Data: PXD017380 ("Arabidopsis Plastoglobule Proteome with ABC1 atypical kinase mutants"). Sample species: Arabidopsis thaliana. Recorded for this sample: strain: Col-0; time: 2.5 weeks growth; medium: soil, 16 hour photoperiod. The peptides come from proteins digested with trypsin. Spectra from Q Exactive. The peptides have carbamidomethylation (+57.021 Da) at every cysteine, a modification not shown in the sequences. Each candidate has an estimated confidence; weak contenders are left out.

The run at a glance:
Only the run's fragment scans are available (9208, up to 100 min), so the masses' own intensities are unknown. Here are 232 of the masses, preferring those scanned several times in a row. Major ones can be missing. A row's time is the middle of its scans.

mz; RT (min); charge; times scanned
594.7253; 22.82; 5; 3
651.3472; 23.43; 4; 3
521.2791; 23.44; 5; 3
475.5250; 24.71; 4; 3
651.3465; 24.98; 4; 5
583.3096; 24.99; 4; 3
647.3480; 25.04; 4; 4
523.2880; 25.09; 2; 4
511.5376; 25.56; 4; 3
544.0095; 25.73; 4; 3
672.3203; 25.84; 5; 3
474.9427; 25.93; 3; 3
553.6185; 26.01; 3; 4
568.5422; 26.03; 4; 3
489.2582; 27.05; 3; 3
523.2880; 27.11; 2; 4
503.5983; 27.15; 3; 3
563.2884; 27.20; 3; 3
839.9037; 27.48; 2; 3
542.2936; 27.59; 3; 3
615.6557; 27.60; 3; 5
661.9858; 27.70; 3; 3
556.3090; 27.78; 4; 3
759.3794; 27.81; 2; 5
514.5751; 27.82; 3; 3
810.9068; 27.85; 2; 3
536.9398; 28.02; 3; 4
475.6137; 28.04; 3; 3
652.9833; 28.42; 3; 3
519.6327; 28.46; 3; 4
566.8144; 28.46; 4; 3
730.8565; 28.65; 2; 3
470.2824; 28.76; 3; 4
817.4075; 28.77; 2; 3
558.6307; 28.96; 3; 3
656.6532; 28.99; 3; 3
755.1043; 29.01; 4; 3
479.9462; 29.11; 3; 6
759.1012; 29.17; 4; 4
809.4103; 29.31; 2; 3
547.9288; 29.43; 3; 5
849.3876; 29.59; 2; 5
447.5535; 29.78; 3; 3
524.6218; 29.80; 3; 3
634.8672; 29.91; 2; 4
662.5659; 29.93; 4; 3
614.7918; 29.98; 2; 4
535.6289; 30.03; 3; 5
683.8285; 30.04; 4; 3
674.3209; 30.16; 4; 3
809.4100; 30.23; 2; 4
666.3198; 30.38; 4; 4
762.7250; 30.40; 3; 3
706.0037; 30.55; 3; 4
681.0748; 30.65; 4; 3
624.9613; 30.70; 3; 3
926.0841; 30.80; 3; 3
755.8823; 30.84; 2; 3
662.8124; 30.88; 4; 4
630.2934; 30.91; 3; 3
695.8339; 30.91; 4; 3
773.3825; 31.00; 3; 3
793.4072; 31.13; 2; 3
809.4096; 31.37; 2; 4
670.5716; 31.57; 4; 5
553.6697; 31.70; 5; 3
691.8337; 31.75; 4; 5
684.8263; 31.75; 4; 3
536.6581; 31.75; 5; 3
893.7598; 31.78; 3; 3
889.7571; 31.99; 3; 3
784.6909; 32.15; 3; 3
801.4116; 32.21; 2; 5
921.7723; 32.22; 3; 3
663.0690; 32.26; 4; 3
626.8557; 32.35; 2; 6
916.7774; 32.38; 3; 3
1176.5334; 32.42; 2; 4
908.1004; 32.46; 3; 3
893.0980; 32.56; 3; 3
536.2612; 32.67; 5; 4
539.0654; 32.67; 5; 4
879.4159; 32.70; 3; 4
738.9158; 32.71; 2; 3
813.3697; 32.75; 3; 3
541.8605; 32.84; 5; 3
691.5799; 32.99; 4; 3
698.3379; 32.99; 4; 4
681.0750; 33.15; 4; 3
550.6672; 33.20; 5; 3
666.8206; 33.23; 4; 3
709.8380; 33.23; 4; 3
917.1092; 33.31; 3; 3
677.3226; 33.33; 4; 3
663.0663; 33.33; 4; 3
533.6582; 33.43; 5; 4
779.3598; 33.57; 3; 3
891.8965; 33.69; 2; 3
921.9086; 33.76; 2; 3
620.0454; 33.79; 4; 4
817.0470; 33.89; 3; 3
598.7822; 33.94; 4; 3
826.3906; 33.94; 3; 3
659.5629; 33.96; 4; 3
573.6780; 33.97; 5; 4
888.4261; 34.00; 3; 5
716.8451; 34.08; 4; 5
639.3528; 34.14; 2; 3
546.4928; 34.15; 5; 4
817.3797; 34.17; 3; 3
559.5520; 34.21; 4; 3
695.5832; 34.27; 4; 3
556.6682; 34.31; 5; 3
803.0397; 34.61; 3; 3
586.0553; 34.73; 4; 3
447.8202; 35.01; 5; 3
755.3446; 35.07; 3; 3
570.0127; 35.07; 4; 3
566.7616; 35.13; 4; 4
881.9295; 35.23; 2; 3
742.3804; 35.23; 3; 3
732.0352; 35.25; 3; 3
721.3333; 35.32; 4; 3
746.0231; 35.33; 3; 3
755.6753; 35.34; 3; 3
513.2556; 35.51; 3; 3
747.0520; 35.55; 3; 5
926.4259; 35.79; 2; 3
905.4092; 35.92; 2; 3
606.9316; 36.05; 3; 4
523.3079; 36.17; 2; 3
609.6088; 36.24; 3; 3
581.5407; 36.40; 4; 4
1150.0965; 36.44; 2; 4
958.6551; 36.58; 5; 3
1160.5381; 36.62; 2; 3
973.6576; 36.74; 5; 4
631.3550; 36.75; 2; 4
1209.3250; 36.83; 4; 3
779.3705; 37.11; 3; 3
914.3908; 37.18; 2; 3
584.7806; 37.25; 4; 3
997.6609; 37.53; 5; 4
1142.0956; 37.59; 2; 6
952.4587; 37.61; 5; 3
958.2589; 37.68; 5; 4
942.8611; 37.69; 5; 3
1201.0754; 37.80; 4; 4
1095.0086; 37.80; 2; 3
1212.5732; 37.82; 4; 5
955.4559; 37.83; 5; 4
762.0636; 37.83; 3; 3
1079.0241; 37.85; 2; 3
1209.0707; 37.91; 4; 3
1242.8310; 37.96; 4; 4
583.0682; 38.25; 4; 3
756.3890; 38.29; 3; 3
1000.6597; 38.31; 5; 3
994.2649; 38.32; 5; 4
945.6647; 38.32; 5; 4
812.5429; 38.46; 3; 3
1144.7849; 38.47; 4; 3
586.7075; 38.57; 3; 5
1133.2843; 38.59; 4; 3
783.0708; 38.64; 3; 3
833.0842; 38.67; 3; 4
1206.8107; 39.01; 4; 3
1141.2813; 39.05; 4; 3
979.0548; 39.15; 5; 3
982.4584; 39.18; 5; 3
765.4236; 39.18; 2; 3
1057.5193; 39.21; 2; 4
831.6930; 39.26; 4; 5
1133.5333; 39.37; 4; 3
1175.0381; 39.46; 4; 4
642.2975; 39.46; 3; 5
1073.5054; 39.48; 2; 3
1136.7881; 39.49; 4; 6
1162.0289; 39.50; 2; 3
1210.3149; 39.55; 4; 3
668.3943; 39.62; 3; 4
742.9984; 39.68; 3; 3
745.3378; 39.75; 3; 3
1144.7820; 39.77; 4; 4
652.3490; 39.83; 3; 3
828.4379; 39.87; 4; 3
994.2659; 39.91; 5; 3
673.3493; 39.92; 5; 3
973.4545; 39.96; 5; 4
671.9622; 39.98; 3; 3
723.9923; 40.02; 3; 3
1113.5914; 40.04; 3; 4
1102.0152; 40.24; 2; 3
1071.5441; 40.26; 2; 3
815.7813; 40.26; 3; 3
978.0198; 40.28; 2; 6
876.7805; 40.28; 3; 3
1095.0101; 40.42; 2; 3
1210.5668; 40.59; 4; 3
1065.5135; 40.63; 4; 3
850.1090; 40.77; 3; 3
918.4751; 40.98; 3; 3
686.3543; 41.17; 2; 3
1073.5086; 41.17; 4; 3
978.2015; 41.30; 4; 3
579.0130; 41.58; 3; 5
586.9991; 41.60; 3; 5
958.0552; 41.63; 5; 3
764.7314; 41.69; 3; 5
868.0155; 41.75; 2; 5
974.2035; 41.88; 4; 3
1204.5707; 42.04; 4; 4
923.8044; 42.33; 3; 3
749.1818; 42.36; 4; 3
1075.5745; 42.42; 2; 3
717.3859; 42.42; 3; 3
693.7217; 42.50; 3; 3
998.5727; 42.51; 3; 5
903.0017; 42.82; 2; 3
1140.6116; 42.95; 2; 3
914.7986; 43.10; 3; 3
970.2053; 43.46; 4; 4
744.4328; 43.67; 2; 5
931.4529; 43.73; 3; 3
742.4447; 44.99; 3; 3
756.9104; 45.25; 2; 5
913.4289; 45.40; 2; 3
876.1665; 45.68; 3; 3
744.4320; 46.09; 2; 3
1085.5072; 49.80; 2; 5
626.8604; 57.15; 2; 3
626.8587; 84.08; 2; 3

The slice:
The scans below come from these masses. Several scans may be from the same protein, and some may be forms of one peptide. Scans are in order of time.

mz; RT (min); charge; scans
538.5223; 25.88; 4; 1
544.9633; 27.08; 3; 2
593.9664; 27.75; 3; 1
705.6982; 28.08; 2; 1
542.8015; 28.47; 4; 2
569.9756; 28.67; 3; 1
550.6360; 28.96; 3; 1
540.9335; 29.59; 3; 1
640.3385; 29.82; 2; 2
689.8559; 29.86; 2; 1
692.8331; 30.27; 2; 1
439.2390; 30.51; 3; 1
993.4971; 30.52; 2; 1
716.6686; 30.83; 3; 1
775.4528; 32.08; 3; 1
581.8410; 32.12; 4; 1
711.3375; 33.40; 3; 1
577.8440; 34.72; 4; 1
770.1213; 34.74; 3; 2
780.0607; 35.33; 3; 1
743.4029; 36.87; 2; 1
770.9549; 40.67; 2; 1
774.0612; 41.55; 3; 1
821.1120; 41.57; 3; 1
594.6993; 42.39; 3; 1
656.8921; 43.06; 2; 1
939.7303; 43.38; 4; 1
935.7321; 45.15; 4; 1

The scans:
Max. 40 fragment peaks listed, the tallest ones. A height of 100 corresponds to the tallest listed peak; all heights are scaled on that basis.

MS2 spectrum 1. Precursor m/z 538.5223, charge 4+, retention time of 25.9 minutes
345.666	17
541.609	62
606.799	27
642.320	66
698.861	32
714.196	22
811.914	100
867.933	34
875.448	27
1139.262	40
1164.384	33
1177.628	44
Candidate sequences:
  AQISEPELAAEHEEVKENK 0.90
Source protein: Dehydrin COR47 (COR47, P31168)
Interpreted peaks:
y7+ 875.448
y10++ 606.799
y11++ 642.320
y12++ 698.861
y14++ 811.914
y14+++ 541.609

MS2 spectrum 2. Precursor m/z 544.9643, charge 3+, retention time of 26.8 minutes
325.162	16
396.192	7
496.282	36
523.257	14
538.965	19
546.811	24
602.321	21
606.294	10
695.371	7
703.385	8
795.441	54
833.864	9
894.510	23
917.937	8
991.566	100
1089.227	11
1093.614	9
Candidate sequences:
  QVNAQTPVSYRLEK 0.90
Source protein: Carboxyl-terminal-processing peptidase 1, chloroplastic (CTPA1, F4KHG6)
Interpreted peaks:
y6+ 795.441
y7+ 894.510
y8+ 991.566
y8++ 496.282
y9++ 546.811
y12++ 703.385
y10-NH3++ 602.321
b4-NH3+ 396.192
parent-H2O+++ 538.965

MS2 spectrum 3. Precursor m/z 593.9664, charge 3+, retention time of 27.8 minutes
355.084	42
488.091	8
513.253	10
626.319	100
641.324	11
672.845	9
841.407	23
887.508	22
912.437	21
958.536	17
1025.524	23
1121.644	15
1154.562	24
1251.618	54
Candidate sequences:
  AQISEPELAAEHEEVK 0.90
Source protein: Dehydrin COR47 (COR47, P31168)
Interpreted peaks:
y5+ 641.324
y7+ 841.407
y8+ 912.437
y9+ 1025.524
y10+ 1154.562
y11+ 1251.618
b6+ 626.319

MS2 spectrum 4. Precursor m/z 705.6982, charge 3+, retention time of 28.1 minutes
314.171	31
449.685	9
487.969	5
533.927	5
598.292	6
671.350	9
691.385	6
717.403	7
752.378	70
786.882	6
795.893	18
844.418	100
Candidate sequences:
  IEALPSPSSGANTESEIQRK isolated at M+1 0.60
Source protein: Uncharacterized protein At2g44760 (O80515), if the peptide is right
Interpreted peaks:
y14++ 752.378
y15++ 795.893
y16++ 844.418
b3+ 314.171
y15-H2O++ 786.882

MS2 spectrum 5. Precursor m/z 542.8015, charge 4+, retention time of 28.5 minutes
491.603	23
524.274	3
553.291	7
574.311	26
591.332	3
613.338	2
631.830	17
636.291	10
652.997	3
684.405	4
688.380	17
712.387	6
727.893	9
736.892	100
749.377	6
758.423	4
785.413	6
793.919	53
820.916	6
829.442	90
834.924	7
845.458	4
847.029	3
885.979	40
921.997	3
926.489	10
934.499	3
Candidate sequences:
  VINALANPIDGRGKISASESR 0.99
Source protein: ATP synthase subunit alpha, chloroplastic (atpA, P56757)
Interpreted peaks:
y6+ 636.291
y7+ 749.377
y9+ 934.499
y11++ 574.311
y12++ 631.830
y13++ 688.380
y14++ 736.892
y14+++ 491.603
y15++ 793.919
y16++ 829.442
y16+++ 553.291
y17++ 885.979
y14-H2O++ 727.893
y15-NH3++ 785.413
y16-NH3++ 820.916
b15-NH3++ 758.423

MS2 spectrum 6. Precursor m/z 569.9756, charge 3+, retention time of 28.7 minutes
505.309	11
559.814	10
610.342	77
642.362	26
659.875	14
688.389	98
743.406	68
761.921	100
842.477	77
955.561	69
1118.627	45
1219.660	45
Candidate sequences:
  GQFGVTYLVTHKETK 0.99
Source protein: Calcium-dependent protein kinase 3 (CPK3, Q42479)
Interpreted peaks:
y5+ 642.362
y6+ 743.406
y7+ 842.477
y8+ 955.561
y9+ 1118.627
y9++ 559.814
y10++ 610.342
y11++ 659.875
y12++ 688.389
y13++ 761.921

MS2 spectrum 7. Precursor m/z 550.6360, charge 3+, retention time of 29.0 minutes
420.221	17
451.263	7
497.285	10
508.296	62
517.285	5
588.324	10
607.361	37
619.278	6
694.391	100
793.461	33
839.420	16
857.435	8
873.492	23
Candidate sequences:
  LEKVDNGTVSVGYIR 0.90
Source protein: Carboxyl-terminal-processing peptidase 1, chloroplastic (CTPA1, F4KHG6)
Interpreted peaks:
y3+ 451.263
y4+ 508.296
y5+ 607.361
y6+ 694.391
y7+ 793.461
b8+ 857.435
b8-H2O+ 839.420
b8-H2O++ 420.221

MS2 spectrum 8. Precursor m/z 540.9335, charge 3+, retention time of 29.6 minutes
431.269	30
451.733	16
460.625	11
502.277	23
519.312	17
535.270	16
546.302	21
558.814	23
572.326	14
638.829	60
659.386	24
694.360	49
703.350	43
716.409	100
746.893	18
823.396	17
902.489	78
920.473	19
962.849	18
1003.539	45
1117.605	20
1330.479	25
Candidate sequences:
  NTECLTWGIDKQR 0.99
Source protein: Beta-amylase 2, chloroplastic (BAM2, O65258)
Interpreted peaks:
y3+ 431.269
y4+ 546.302
y5+ 659.386
y6+ 716.409
y7+ 902.489
y8+ 1003.539
y8++ 502.277
y9++ 558.814
y10++ 638.829
y11++ 703.350

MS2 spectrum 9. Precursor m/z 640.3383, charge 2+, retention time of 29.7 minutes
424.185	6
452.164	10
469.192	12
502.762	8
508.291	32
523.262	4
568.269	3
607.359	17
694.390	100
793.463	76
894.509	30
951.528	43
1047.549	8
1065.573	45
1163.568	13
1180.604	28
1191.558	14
Compared with scan 7, the neutral mass is about 370.22 Da lighter. The peaks in common include that scan's y4+, y5+, y6+ and y7+.
Candidate sequences:
  VDNGTVSVGYIR 0.99
Source protein: Carboxyl-terminal-processing peptidase 1, chloroplastic (CTPA1, F4KHG6)
Interpreted peaks:
y4+ 508.291
y5+ 607.359
y6+ 694.390
y7+ 793.463
y8+ 894.509
y9+ 951.528
y10+ 1065.573
y11+ 1180.604
y11-NH3+ 1163.568
b6-H2O+ 568.269

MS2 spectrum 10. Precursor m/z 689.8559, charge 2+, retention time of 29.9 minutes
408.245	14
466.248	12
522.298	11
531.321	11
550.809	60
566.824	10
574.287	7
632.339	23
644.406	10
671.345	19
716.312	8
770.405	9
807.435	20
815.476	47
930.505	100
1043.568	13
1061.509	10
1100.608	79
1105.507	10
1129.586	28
Candidate sequences:
  DYGLDGNLKEVR 0.99
Source protein: Uncharacterized protein At2g44760 (O80515)
Interpreted peaks:
y4+ 531.321
y5+ 644.406
y7+ 815.476
y7++ 408.245
y8+ 930.505
y9+ 1043.568
y9++ 522.298
y10+ 1100.608
y10++ 550.809
y11++ 632.339
b10+ 1105.507

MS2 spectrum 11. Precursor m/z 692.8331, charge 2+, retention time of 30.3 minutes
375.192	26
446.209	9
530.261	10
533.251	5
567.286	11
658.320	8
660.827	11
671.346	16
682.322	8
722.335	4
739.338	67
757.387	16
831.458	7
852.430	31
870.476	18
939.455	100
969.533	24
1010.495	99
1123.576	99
Candidate sequences:
  NM[Oxidation]LASLGDQYTR 0.99
Source protein: Carboxyl-terminal-processing peptidase 1, chloroplastic (CTPA1, F4KHG6)
Interpreted peaks:
y4+ 567.286
y5+ 682.322
y6+ 739.338
y7+ 852.430
y8+ 939.455
y9+ 1010.495
y10+ 1123.576
b4+ 446.209

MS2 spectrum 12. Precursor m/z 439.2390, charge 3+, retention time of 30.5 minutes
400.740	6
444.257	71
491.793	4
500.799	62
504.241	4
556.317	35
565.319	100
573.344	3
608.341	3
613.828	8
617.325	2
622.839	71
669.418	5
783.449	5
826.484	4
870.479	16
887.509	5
Candidate sequences:
  ADEISNIIRER 0.99
Source protein: ATP synthase subunit alpha, chloroplastic (atpA, P56757)
Interpreted peaks:
y4+ 573.344
y6++ 400.740
y7+ 887.509
y7++ 444.257
y8++ 500.799
y9++ 565.319
y10++ 622.839
y4-NH3+ 556.317
y6-NH3+ 783.449
y7-NH3+ 870.479
y8-H2O++ 491.793
y10-H2O++ 613.828

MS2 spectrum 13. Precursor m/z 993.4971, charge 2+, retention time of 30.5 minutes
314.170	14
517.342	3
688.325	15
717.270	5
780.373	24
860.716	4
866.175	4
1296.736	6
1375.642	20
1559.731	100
Candidate sequences:
  IEALPSPSSGANTESEIQR 0.60
Source protein: Uncharacterized protein At2g44760 (O80515), if the peptide is right
Interpreted peaks:
y13+ 1375.642
y13++ 688.325
y15+ 1559.731
y15++ 780.373
b3+ 314.170

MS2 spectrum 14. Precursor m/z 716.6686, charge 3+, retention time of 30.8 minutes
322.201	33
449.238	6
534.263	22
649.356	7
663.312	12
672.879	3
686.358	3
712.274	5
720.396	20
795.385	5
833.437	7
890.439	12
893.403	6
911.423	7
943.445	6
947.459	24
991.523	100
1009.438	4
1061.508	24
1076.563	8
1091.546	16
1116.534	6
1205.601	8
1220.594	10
Candidate sequences:
  YVTPNHM[Oxidation]DINGGGIEPDFR 0.90
Source protein: Carboxyl-terminal-processing peptidase 1, chloroplastic (CTPA1, F4KHG6)
Interpreted peaks:
y4+ 534.263
y5+ 663.312
y8+ 890.439
y9+ 947.459
y10+ 1061.508
y17++ 943.445
b7-CH4SO+ 795.385
Likely interfering peptide: LNEDQLASLSSQK/2 at m/z 716.87, with y4+ 449.238, y6+ 649.356, y7+ 720.396, y10+ 1076.563, y11+ 1205.601

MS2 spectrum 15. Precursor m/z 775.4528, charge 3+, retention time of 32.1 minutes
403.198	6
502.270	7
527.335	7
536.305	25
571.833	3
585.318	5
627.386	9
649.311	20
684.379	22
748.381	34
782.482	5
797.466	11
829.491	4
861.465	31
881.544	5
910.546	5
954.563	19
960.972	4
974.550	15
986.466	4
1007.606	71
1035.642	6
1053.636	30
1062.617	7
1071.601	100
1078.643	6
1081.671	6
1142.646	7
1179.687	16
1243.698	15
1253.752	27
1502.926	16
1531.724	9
Candidate sequences:
  TVVSDKKPLITAPLIVM[Oxidation]VNNR 0.99
Source protein: Carboxyl-terminal-processing peptidase 1, chloroplastic (CTPA1, F4KHG6)
Interpreted peaks:
y4+ 502.270
y5+ 649.311
y6+ 748.381
y7+ 861.465
y8+ 974.550
y9+ 1071.601
y9++ 536.305
y10+ 1142.646
y11+ 1243.698
y19++ 1062.617
b10+ 1081.671
b12+ 1253.752
b12++ 627.386
y6-CH4SO+ 684.379
y7-CH4SO+ 797.466
y8-CH4SO+ 910.546
y9-CH4SO+ 1007.606
y10-CH4SO+ 1078.643
y11-CH4SO+ 1179.687

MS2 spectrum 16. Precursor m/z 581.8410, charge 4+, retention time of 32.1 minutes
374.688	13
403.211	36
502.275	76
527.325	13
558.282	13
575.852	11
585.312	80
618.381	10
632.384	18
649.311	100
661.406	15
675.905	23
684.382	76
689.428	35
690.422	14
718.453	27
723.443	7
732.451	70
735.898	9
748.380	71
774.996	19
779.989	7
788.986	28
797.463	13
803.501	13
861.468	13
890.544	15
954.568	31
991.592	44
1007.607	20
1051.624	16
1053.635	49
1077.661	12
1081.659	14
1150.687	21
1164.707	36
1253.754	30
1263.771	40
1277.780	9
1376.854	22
The same neutral mass as scan 15, in a different charge state and at about the same time. The peaks in common include that scan's b10+, b12+, y4+, y5+, y6+ and y7+.
Candidate sequences:
  TVVSDKKPLITAPLIVM[Oxidation]VNNR 0.90
Source protein: Carboxyl-terminal-processing peptidase 1, chloroplastic (CTPA1, F4KHG6)
Interpreted peaks:
y3+ 403.211
y4+ 502.275
y5+ 649.311
y6+ 748.380
y6++ 374.688
y7+ 861.468
b10+ 1081.659
b12+ 1253.754
b13++ 675.905
b14++ 732.451
b15++ 788.986
y5-CH4SO+ 585.312
y6-CH4SO+ 684.382
y7-CH4SO+ 797.463
y9-CH4SO+ 1007.607
b11-H2O+ 1164.707
b12-H2O++ 618.381
b14-H2O++ 723.443
b15-H2O++ 779.989

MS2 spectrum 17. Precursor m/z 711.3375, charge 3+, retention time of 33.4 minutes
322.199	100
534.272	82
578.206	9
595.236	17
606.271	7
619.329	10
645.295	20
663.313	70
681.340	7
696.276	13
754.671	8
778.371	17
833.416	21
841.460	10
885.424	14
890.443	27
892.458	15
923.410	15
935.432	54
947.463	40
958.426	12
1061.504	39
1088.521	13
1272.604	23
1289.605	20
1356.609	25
Against scan 14, the neutral mass is about 15.99 Da lighter. Shared peaks include scan 14's y4+, y5+, y8+, y9+ and y10+. Moved by the same mass, divided by the ion's charge: that scan's y17++ to 935.432.
Candidate sequences:
  YVTPNHMDINGGGIEPDFR 0.99
Source protein: Carboxyl-terminal-processing peptidase 1, chloroplastic (CTPA1, F4KHG6)
Interpreted peaks:
y4+ 534.272
y5+ 663.313
y7+ 833.416
y8+ 890.443
y9+ 947.463
y10+ 1061.504
y12+ 1289.605
y17++ 935.432
b8+ 958.426
b13+ 1356.609
y5-H2O+ 645.295
y12-NH3+ 1272.604
internal-PNHMD 595.236

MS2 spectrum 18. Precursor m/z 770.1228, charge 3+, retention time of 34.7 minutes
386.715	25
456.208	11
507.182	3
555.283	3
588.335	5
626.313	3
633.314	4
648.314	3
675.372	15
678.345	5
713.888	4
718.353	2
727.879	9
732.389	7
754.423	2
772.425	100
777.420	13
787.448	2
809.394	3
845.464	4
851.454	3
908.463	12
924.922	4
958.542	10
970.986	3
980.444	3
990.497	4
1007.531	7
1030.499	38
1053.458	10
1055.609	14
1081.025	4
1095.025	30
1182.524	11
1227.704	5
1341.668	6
Relative to scan 16, this peptide measures about 15.99 Da lighter. Shifted by that mass: that scan's y5+ to 633.314, y6+ to 732.389, y7+ to 845.464.
Candidate sequences:
  TVVSDKKPLITAPLIVMVNNR 0.90
Source protein: Carboxyl-terminal-processing peptidase 1, chloroplastic (CTPA1, F4KHG6)
Interpreted peaks:
y5+ 633.314
y6+ 732.389
y7+ 845.464
y8+ 958.542
y9+ 1055.609
y11+ 1227.704

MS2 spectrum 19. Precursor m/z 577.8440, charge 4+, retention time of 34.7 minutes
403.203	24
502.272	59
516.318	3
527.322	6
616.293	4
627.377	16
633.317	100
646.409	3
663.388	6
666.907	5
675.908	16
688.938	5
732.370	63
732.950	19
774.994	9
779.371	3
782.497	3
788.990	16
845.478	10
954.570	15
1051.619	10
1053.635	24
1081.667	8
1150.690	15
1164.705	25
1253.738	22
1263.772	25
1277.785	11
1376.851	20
Compared with scan 16, the neutral mass is about 15.99 Da lighter. The peaks in common include scan 16's b10+, b12+, b13++, b15++, y3+ and y4+. Moved by the same mass: that scan's y5+ to 633.317, y7+ to 845.478.
Candidate sequences:
  TVVSDKKPLITAPLIVMVNNR 0.90
Source protein: Carboxyl-terminal-processing peptidase 1, chloroplastic (CTPA1, F4KHG6)
Interpreted peaks:
y3+ 403.203
y4+ 502.272
y5+ 633.317
y6+ 732.370
y7+ 845.478
b10+ 1081.667
b12+ 1253.738
b12++ 627.377
b13++ 675.908
b15++ 788.990
y5-NH3+ 616.293
b11-H2O+ 1164.705
b13-H2O++ 666.907

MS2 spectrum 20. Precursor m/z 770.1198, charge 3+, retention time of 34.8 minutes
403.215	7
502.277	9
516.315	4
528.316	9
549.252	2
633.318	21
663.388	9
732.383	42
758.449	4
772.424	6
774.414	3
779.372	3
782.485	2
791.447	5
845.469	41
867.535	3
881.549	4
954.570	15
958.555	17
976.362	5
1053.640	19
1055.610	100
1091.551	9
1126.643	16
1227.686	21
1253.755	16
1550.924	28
Same precursor as scan 18 and at about the same time. Shared peaks include that scan's y5+, y6+, y7+, y8+, y9+ and y11+.
Candidate sequences:
  TVVSDKKPLITAPLIVMVNNR 0.90
Source protein: Carboxyl-terminal-processing peptidase 1, chloroplastic (CTPA1, F4KHG6)
Interpreted peaks:
y4+ 502.277
y5+ 633.318
y6+ 732.383
y7+ 845.469
y8+ 958.555
y9+ 1055.610
y9++ 528.316
y10+ 1126.643
y11+ 1227.686
y14+ 1550.924
b7+ 758.449
b12+ 1253.755

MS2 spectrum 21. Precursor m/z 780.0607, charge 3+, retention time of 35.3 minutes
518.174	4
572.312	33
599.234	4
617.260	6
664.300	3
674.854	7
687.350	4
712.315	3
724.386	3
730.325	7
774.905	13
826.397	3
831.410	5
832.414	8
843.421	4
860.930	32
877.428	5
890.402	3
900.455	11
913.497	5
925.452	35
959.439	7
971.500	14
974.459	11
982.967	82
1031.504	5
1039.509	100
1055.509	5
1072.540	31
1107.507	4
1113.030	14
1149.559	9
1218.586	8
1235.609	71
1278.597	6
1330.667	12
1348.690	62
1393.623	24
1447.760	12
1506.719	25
Candidate sequences:
  LFLDEGDTVIYTAGRDPEAQK 0.99
Source protein: Carboxyl-terminal-processing peptidase 1, chloroplastic (CTPA1, F4KHG6)
Interpreted peaks:
y5+ 572.312
y7+ 843.421
y8+ 900.455
y9+ 971.500
y10+ 1072.540
y11+ 1235.609
y12+ 1348.690
y12++ 674.854
y13+ 1447.760
y13++ 724.386
y14++ 774.905
y15++ 832.414
y16++ 860.930
y17++ 925.452
y18++ 982.967
y19++ 1039.509
y20++ 1113.030
y7-NH3+ 826.397
y10-NH3+ 1055.509
y11-NH3+ 1218.586
y12-H2O+ 1330.667
y18-NH3++ 974.459

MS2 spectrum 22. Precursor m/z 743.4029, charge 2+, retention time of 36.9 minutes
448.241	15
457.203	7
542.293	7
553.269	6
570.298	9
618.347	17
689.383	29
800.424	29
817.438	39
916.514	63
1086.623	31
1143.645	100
Candidate sequences:
  DNLGGLVQAGIETAK 0.99
Source protein: Carboxyl-terminal-processing peptidase 1, chloroplastic (CTPA1, F4KHG6)
Interpreted peaks:
y4+ 448.241
y6+ 618.347
y7+ 689.383
y8+ 817.438
y9+ 916.514
y11+ 1086.623
y12+ 1143.645
b5+ 457.203
b6+ 570.298
y8-NH3+ 800.424
b6-NH3+ 553.269
a6+ 542.293

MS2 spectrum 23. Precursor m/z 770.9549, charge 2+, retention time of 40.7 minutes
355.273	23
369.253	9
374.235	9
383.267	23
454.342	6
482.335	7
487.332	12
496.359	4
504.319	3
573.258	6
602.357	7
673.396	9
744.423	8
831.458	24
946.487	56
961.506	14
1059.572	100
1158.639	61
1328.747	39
Candidate sequences:
  VLGLVLDSAADIAGVK 0.99
Source protein: Carboxyl-terminal-processing peptidase 1, chloroplastic (CTPA1, F4KHG6)
Interpreted peaks:
y5+ 487.332
y6+ 602.357
y7+ 673.396
y8+ 744.423
y9+ 831.458
y10+ 946.487
y11+ 1059.572
y12+ 1158.639
y14+ 1328.747
b4+ 383.267
b5+ 482.335
a4+ 355.273
a5+ 454.342

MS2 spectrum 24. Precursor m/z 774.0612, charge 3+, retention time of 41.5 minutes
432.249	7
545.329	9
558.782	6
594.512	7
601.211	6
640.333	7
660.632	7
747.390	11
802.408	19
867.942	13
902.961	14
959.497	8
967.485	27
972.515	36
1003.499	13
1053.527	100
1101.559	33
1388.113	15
Candidate sequences:
  TLTAEAES[Formyl]FLKEGIQEQLER 0.35
Source protein: ATP synthase subunit alpha, chloroplastic (atpA, P56757), if the peptide is right
Interpreted peaks:
y6+ 802.408
y8+ 972.515
y9+ 1101.559
y15++ 902.961
y16++ 967.485
y18++ 1053.527

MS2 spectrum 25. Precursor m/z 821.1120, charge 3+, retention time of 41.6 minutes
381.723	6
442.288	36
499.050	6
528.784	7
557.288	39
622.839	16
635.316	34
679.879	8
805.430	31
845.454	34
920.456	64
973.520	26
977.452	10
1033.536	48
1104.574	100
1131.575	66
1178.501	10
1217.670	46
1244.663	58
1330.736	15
Candidate sequences:
  RSVYEPLQTGLIAIDSM[Dioxidation]IPIGR 0.40
Source protein: ATP synthase subunit alpha, chloroplastic (atpA, P56757), if the peptide is right
Interpreted peaks:
y7+ 805.430
y8+ 920.456
y9+ 1033.536
y10+ 1104.574
y11+ 1217.670
y12+ 1330.736
b5+ 635.316
b7+ 845.454
b8+ 973.520
b10+ 1131.575
b11+ 1244.663
b11++ 622.839
b9-H2O++ 528.784
b10-H2O++ 557.288

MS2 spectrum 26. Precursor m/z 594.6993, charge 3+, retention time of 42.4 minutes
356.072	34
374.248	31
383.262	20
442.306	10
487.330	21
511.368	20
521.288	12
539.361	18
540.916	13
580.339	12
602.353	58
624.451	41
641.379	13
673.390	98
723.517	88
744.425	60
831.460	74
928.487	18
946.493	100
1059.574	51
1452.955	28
Relative to scan 23, the neutral mass is about 241.18 Da heavier. Shared peaks include scan 23's y5+, y6+, y7+, y8+, y9+, y10+ and y11+. Moved by the same mass: that scan's b4+ to 624.451 (b6+ here), b5+ to 723.517 (b7+ here).
Candidate sequences:
  LKVLGLVLDSAADIAGVK 0.99
Source protein: Carboxyl-terminal-processing peptidase 1, chloroplastic (CTPA1, F4KHG6)
Interpreted peaks:
y4+ 374.248
y5+ 487.330
y6+ 602.353
y7+ 673.390
y8+ 744.425
y9+ 831.460
y10+ 946.493
y11+ 1059.574
b5+ 511.368
b6+ 624.451
b7+ 723.517
y10-H2O+ 928.487
y11-H2O++ 521.288

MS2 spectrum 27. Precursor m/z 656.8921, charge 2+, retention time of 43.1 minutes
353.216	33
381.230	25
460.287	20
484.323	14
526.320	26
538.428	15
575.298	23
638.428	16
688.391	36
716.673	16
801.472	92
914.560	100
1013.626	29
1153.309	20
Candidate sequences:
  EGLVLLIDAIEK 0.90
Source protein: Enolase 1, chloroplastic (ENO1, Q9C9C4)
Interpreted peaks:
y5+ 575.298
y6+ 688.391
y7+ 801.472
y8+ 914.560
y9+ 1013.626

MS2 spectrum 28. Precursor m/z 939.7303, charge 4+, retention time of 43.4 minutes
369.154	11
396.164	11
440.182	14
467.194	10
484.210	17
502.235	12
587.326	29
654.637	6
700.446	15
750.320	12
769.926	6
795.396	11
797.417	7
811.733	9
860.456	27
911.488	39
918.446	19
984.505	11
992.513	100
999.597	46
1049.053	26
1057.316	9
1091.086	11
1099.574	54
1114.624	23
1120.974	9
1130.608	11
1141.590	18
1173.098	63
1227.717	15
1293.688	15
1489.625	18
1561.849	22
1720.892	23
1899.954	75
Candidate sequences:
  QSQSAPLTVEEQIM[Oxidation]TIYTGTNGYLDGLEIGQVRK 0.90
Source protein: ATP synthase subunit alpha, chloroplastic (atpA, P56757)
Interpreted peaks:
y6+ 700.446
y9+ 999.597
y10+ 1114.624
y11+ 1227.717
y14+ 1561.849
y16++ 860.456
y18++ 992.513
y19++ 1049.053
y20++ 1099.574
y21++ 1173.098
y23++ 1293.688
b5+ 502.235
b5-H2O+ 484.210
b8-H2O+ 795.396

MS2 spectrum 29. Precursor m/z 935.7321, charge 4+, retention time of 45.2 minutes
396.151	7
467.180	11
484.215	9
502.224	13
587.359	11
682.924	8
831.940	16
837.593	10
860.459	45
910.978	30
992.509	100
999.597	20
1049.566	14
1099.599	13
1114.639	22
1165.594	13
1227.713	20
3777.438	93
Relative to scan 28, this peptide measures about 15.99 Da lighter. The peaks in common include that scan's b5+, y9+, y10+, y11+, y16++ and y18++.
Candidate sequences:
  QSQSAPLTVEEQIMTIYTGTNGYLDGLEIGQVRK 0.90
Source protein: ATP synthase subunit alpha, chloroplastic (atpA, P56757)
Interpreted peaks:
y5+ 587.359
y9+ 999.597
y10+ 1114.639
y11+ 1227.713
y15++ 831.940
y16++ 860.459
y17++ 910.978
y18++ 992.509
b5+ 502.224
b5-H2O+ 484.215

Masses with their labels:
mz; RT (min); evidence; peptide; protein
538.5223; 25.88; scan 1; AQISEPELAAEHEEVKENK; COR47
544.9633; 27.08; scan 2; QVNAQTPVSYRLEK; CTPA1
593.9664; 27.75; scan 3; AQISEPELAAEHEEVK; COR47
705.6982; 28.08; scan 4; IEALPSPSSGANTESEIQRK isolated at M+1 (uncertain); Uncharacterized protein At2g44760 (O80515), if the peptide is right
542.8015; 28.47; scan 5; VINALANPIDGRGKISASESR; atpA
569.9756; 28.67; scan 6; GQFGVTYLVTHKETK; CPK3
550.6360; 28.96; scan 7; LEKVDNGTVSVGYIR; CTPA1
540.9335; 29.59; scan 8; NTECLTWGIDKQR; BAM2
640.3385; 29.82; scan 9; VDNGTVSVGYIR; CTPA1
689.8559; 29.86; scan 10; DYGLDGNLKEVR; Uncharacterized protein At2g44760 (O80515)
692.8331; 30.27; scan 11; NM[Oxidation]LASLGDQYTR; CTPA1
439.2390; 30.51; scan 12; ADEISNIIRER; atpA
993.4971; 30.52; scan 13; IEALPSPSSGANTESEIQR (uncertain); Uncharacterized protein At2g44760 (O80515), if the peptide is right
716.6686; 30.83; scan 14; YVTPNHM[Oxidation]DINGGGIEPDFR; CTPA1
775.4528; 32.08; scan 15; TVVSDKKPLITAPLIVM[Oxidation]VNNR; CTPA1
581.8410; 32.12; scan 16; TVVSDKKPLITAPLIVM[Oxidation]VNNR; CTPA1
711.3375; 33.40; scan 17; YVTPNHMDINGGGIEPDFR; CTPA1
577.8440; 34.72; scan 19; TVVSDKKPLITAPLIVMVNNR; CTPA1
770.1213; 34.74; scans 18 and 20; TVVSDKKPLITAPLIVMVNNR; CTPA1
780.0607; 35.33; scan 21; LFLDEGDTVIYTAGRDPEAQK; CTPA1
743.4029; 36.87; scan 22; DNLGGLVQAGIETAK; CTPA1
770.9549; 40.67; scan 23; VLGLVLDSAADIAGVK; CTPA1
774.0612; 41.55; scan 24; TLTAEAES[Formyl]FLKEGIQEQLER (only a guess); atpA, if the peptide is right
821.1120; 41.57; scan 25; RSVYEPLQTGLIAIDSM[Dioxidation]IPIGR (only a guess); atpA, if the peptide is right
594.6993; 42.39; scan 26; LKVLGLVLDSAADIAGVK; CTPA1
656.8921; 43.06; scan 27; EGLVLLIDAIEK; ENO1
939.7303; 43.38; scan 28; QSQSAPLTVEEQIM[Oxidation]TIYTGTNGYLDGLEIGQVRK; atpA
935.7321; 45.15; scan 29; QSQSAPLTVEEQIMTIYTGTNGYLDGLEIGQVRK; atpA

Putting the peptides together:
- Scans 1 and 3: 2 peptides of Dehydrin COR47 (COR47, P31168). These scans cover residues 61-79 of its 265 residues.
- Scans 2, 7, 9, 11, 14, 15, 16, 17, 18, 19, 20, 21, 22, 23 and 26: 10 peptides of Carboxyl-terminal-processing peptidase 1, chloroplastic (CTPA1, F4KHG6). These scans cover residues 171-182, 216-233, 286-311, 344-400 and 450-468 of its 489 residues.
- Scans 5, 12, 28 and 29: 3 peptides of ATP synthase subunit alpha, chloroplastic (atpA, P56757). These scans cover residues 6-16, 108-128 and 423-456 of its 507 residues. Scans 24 and 25 may belong here too.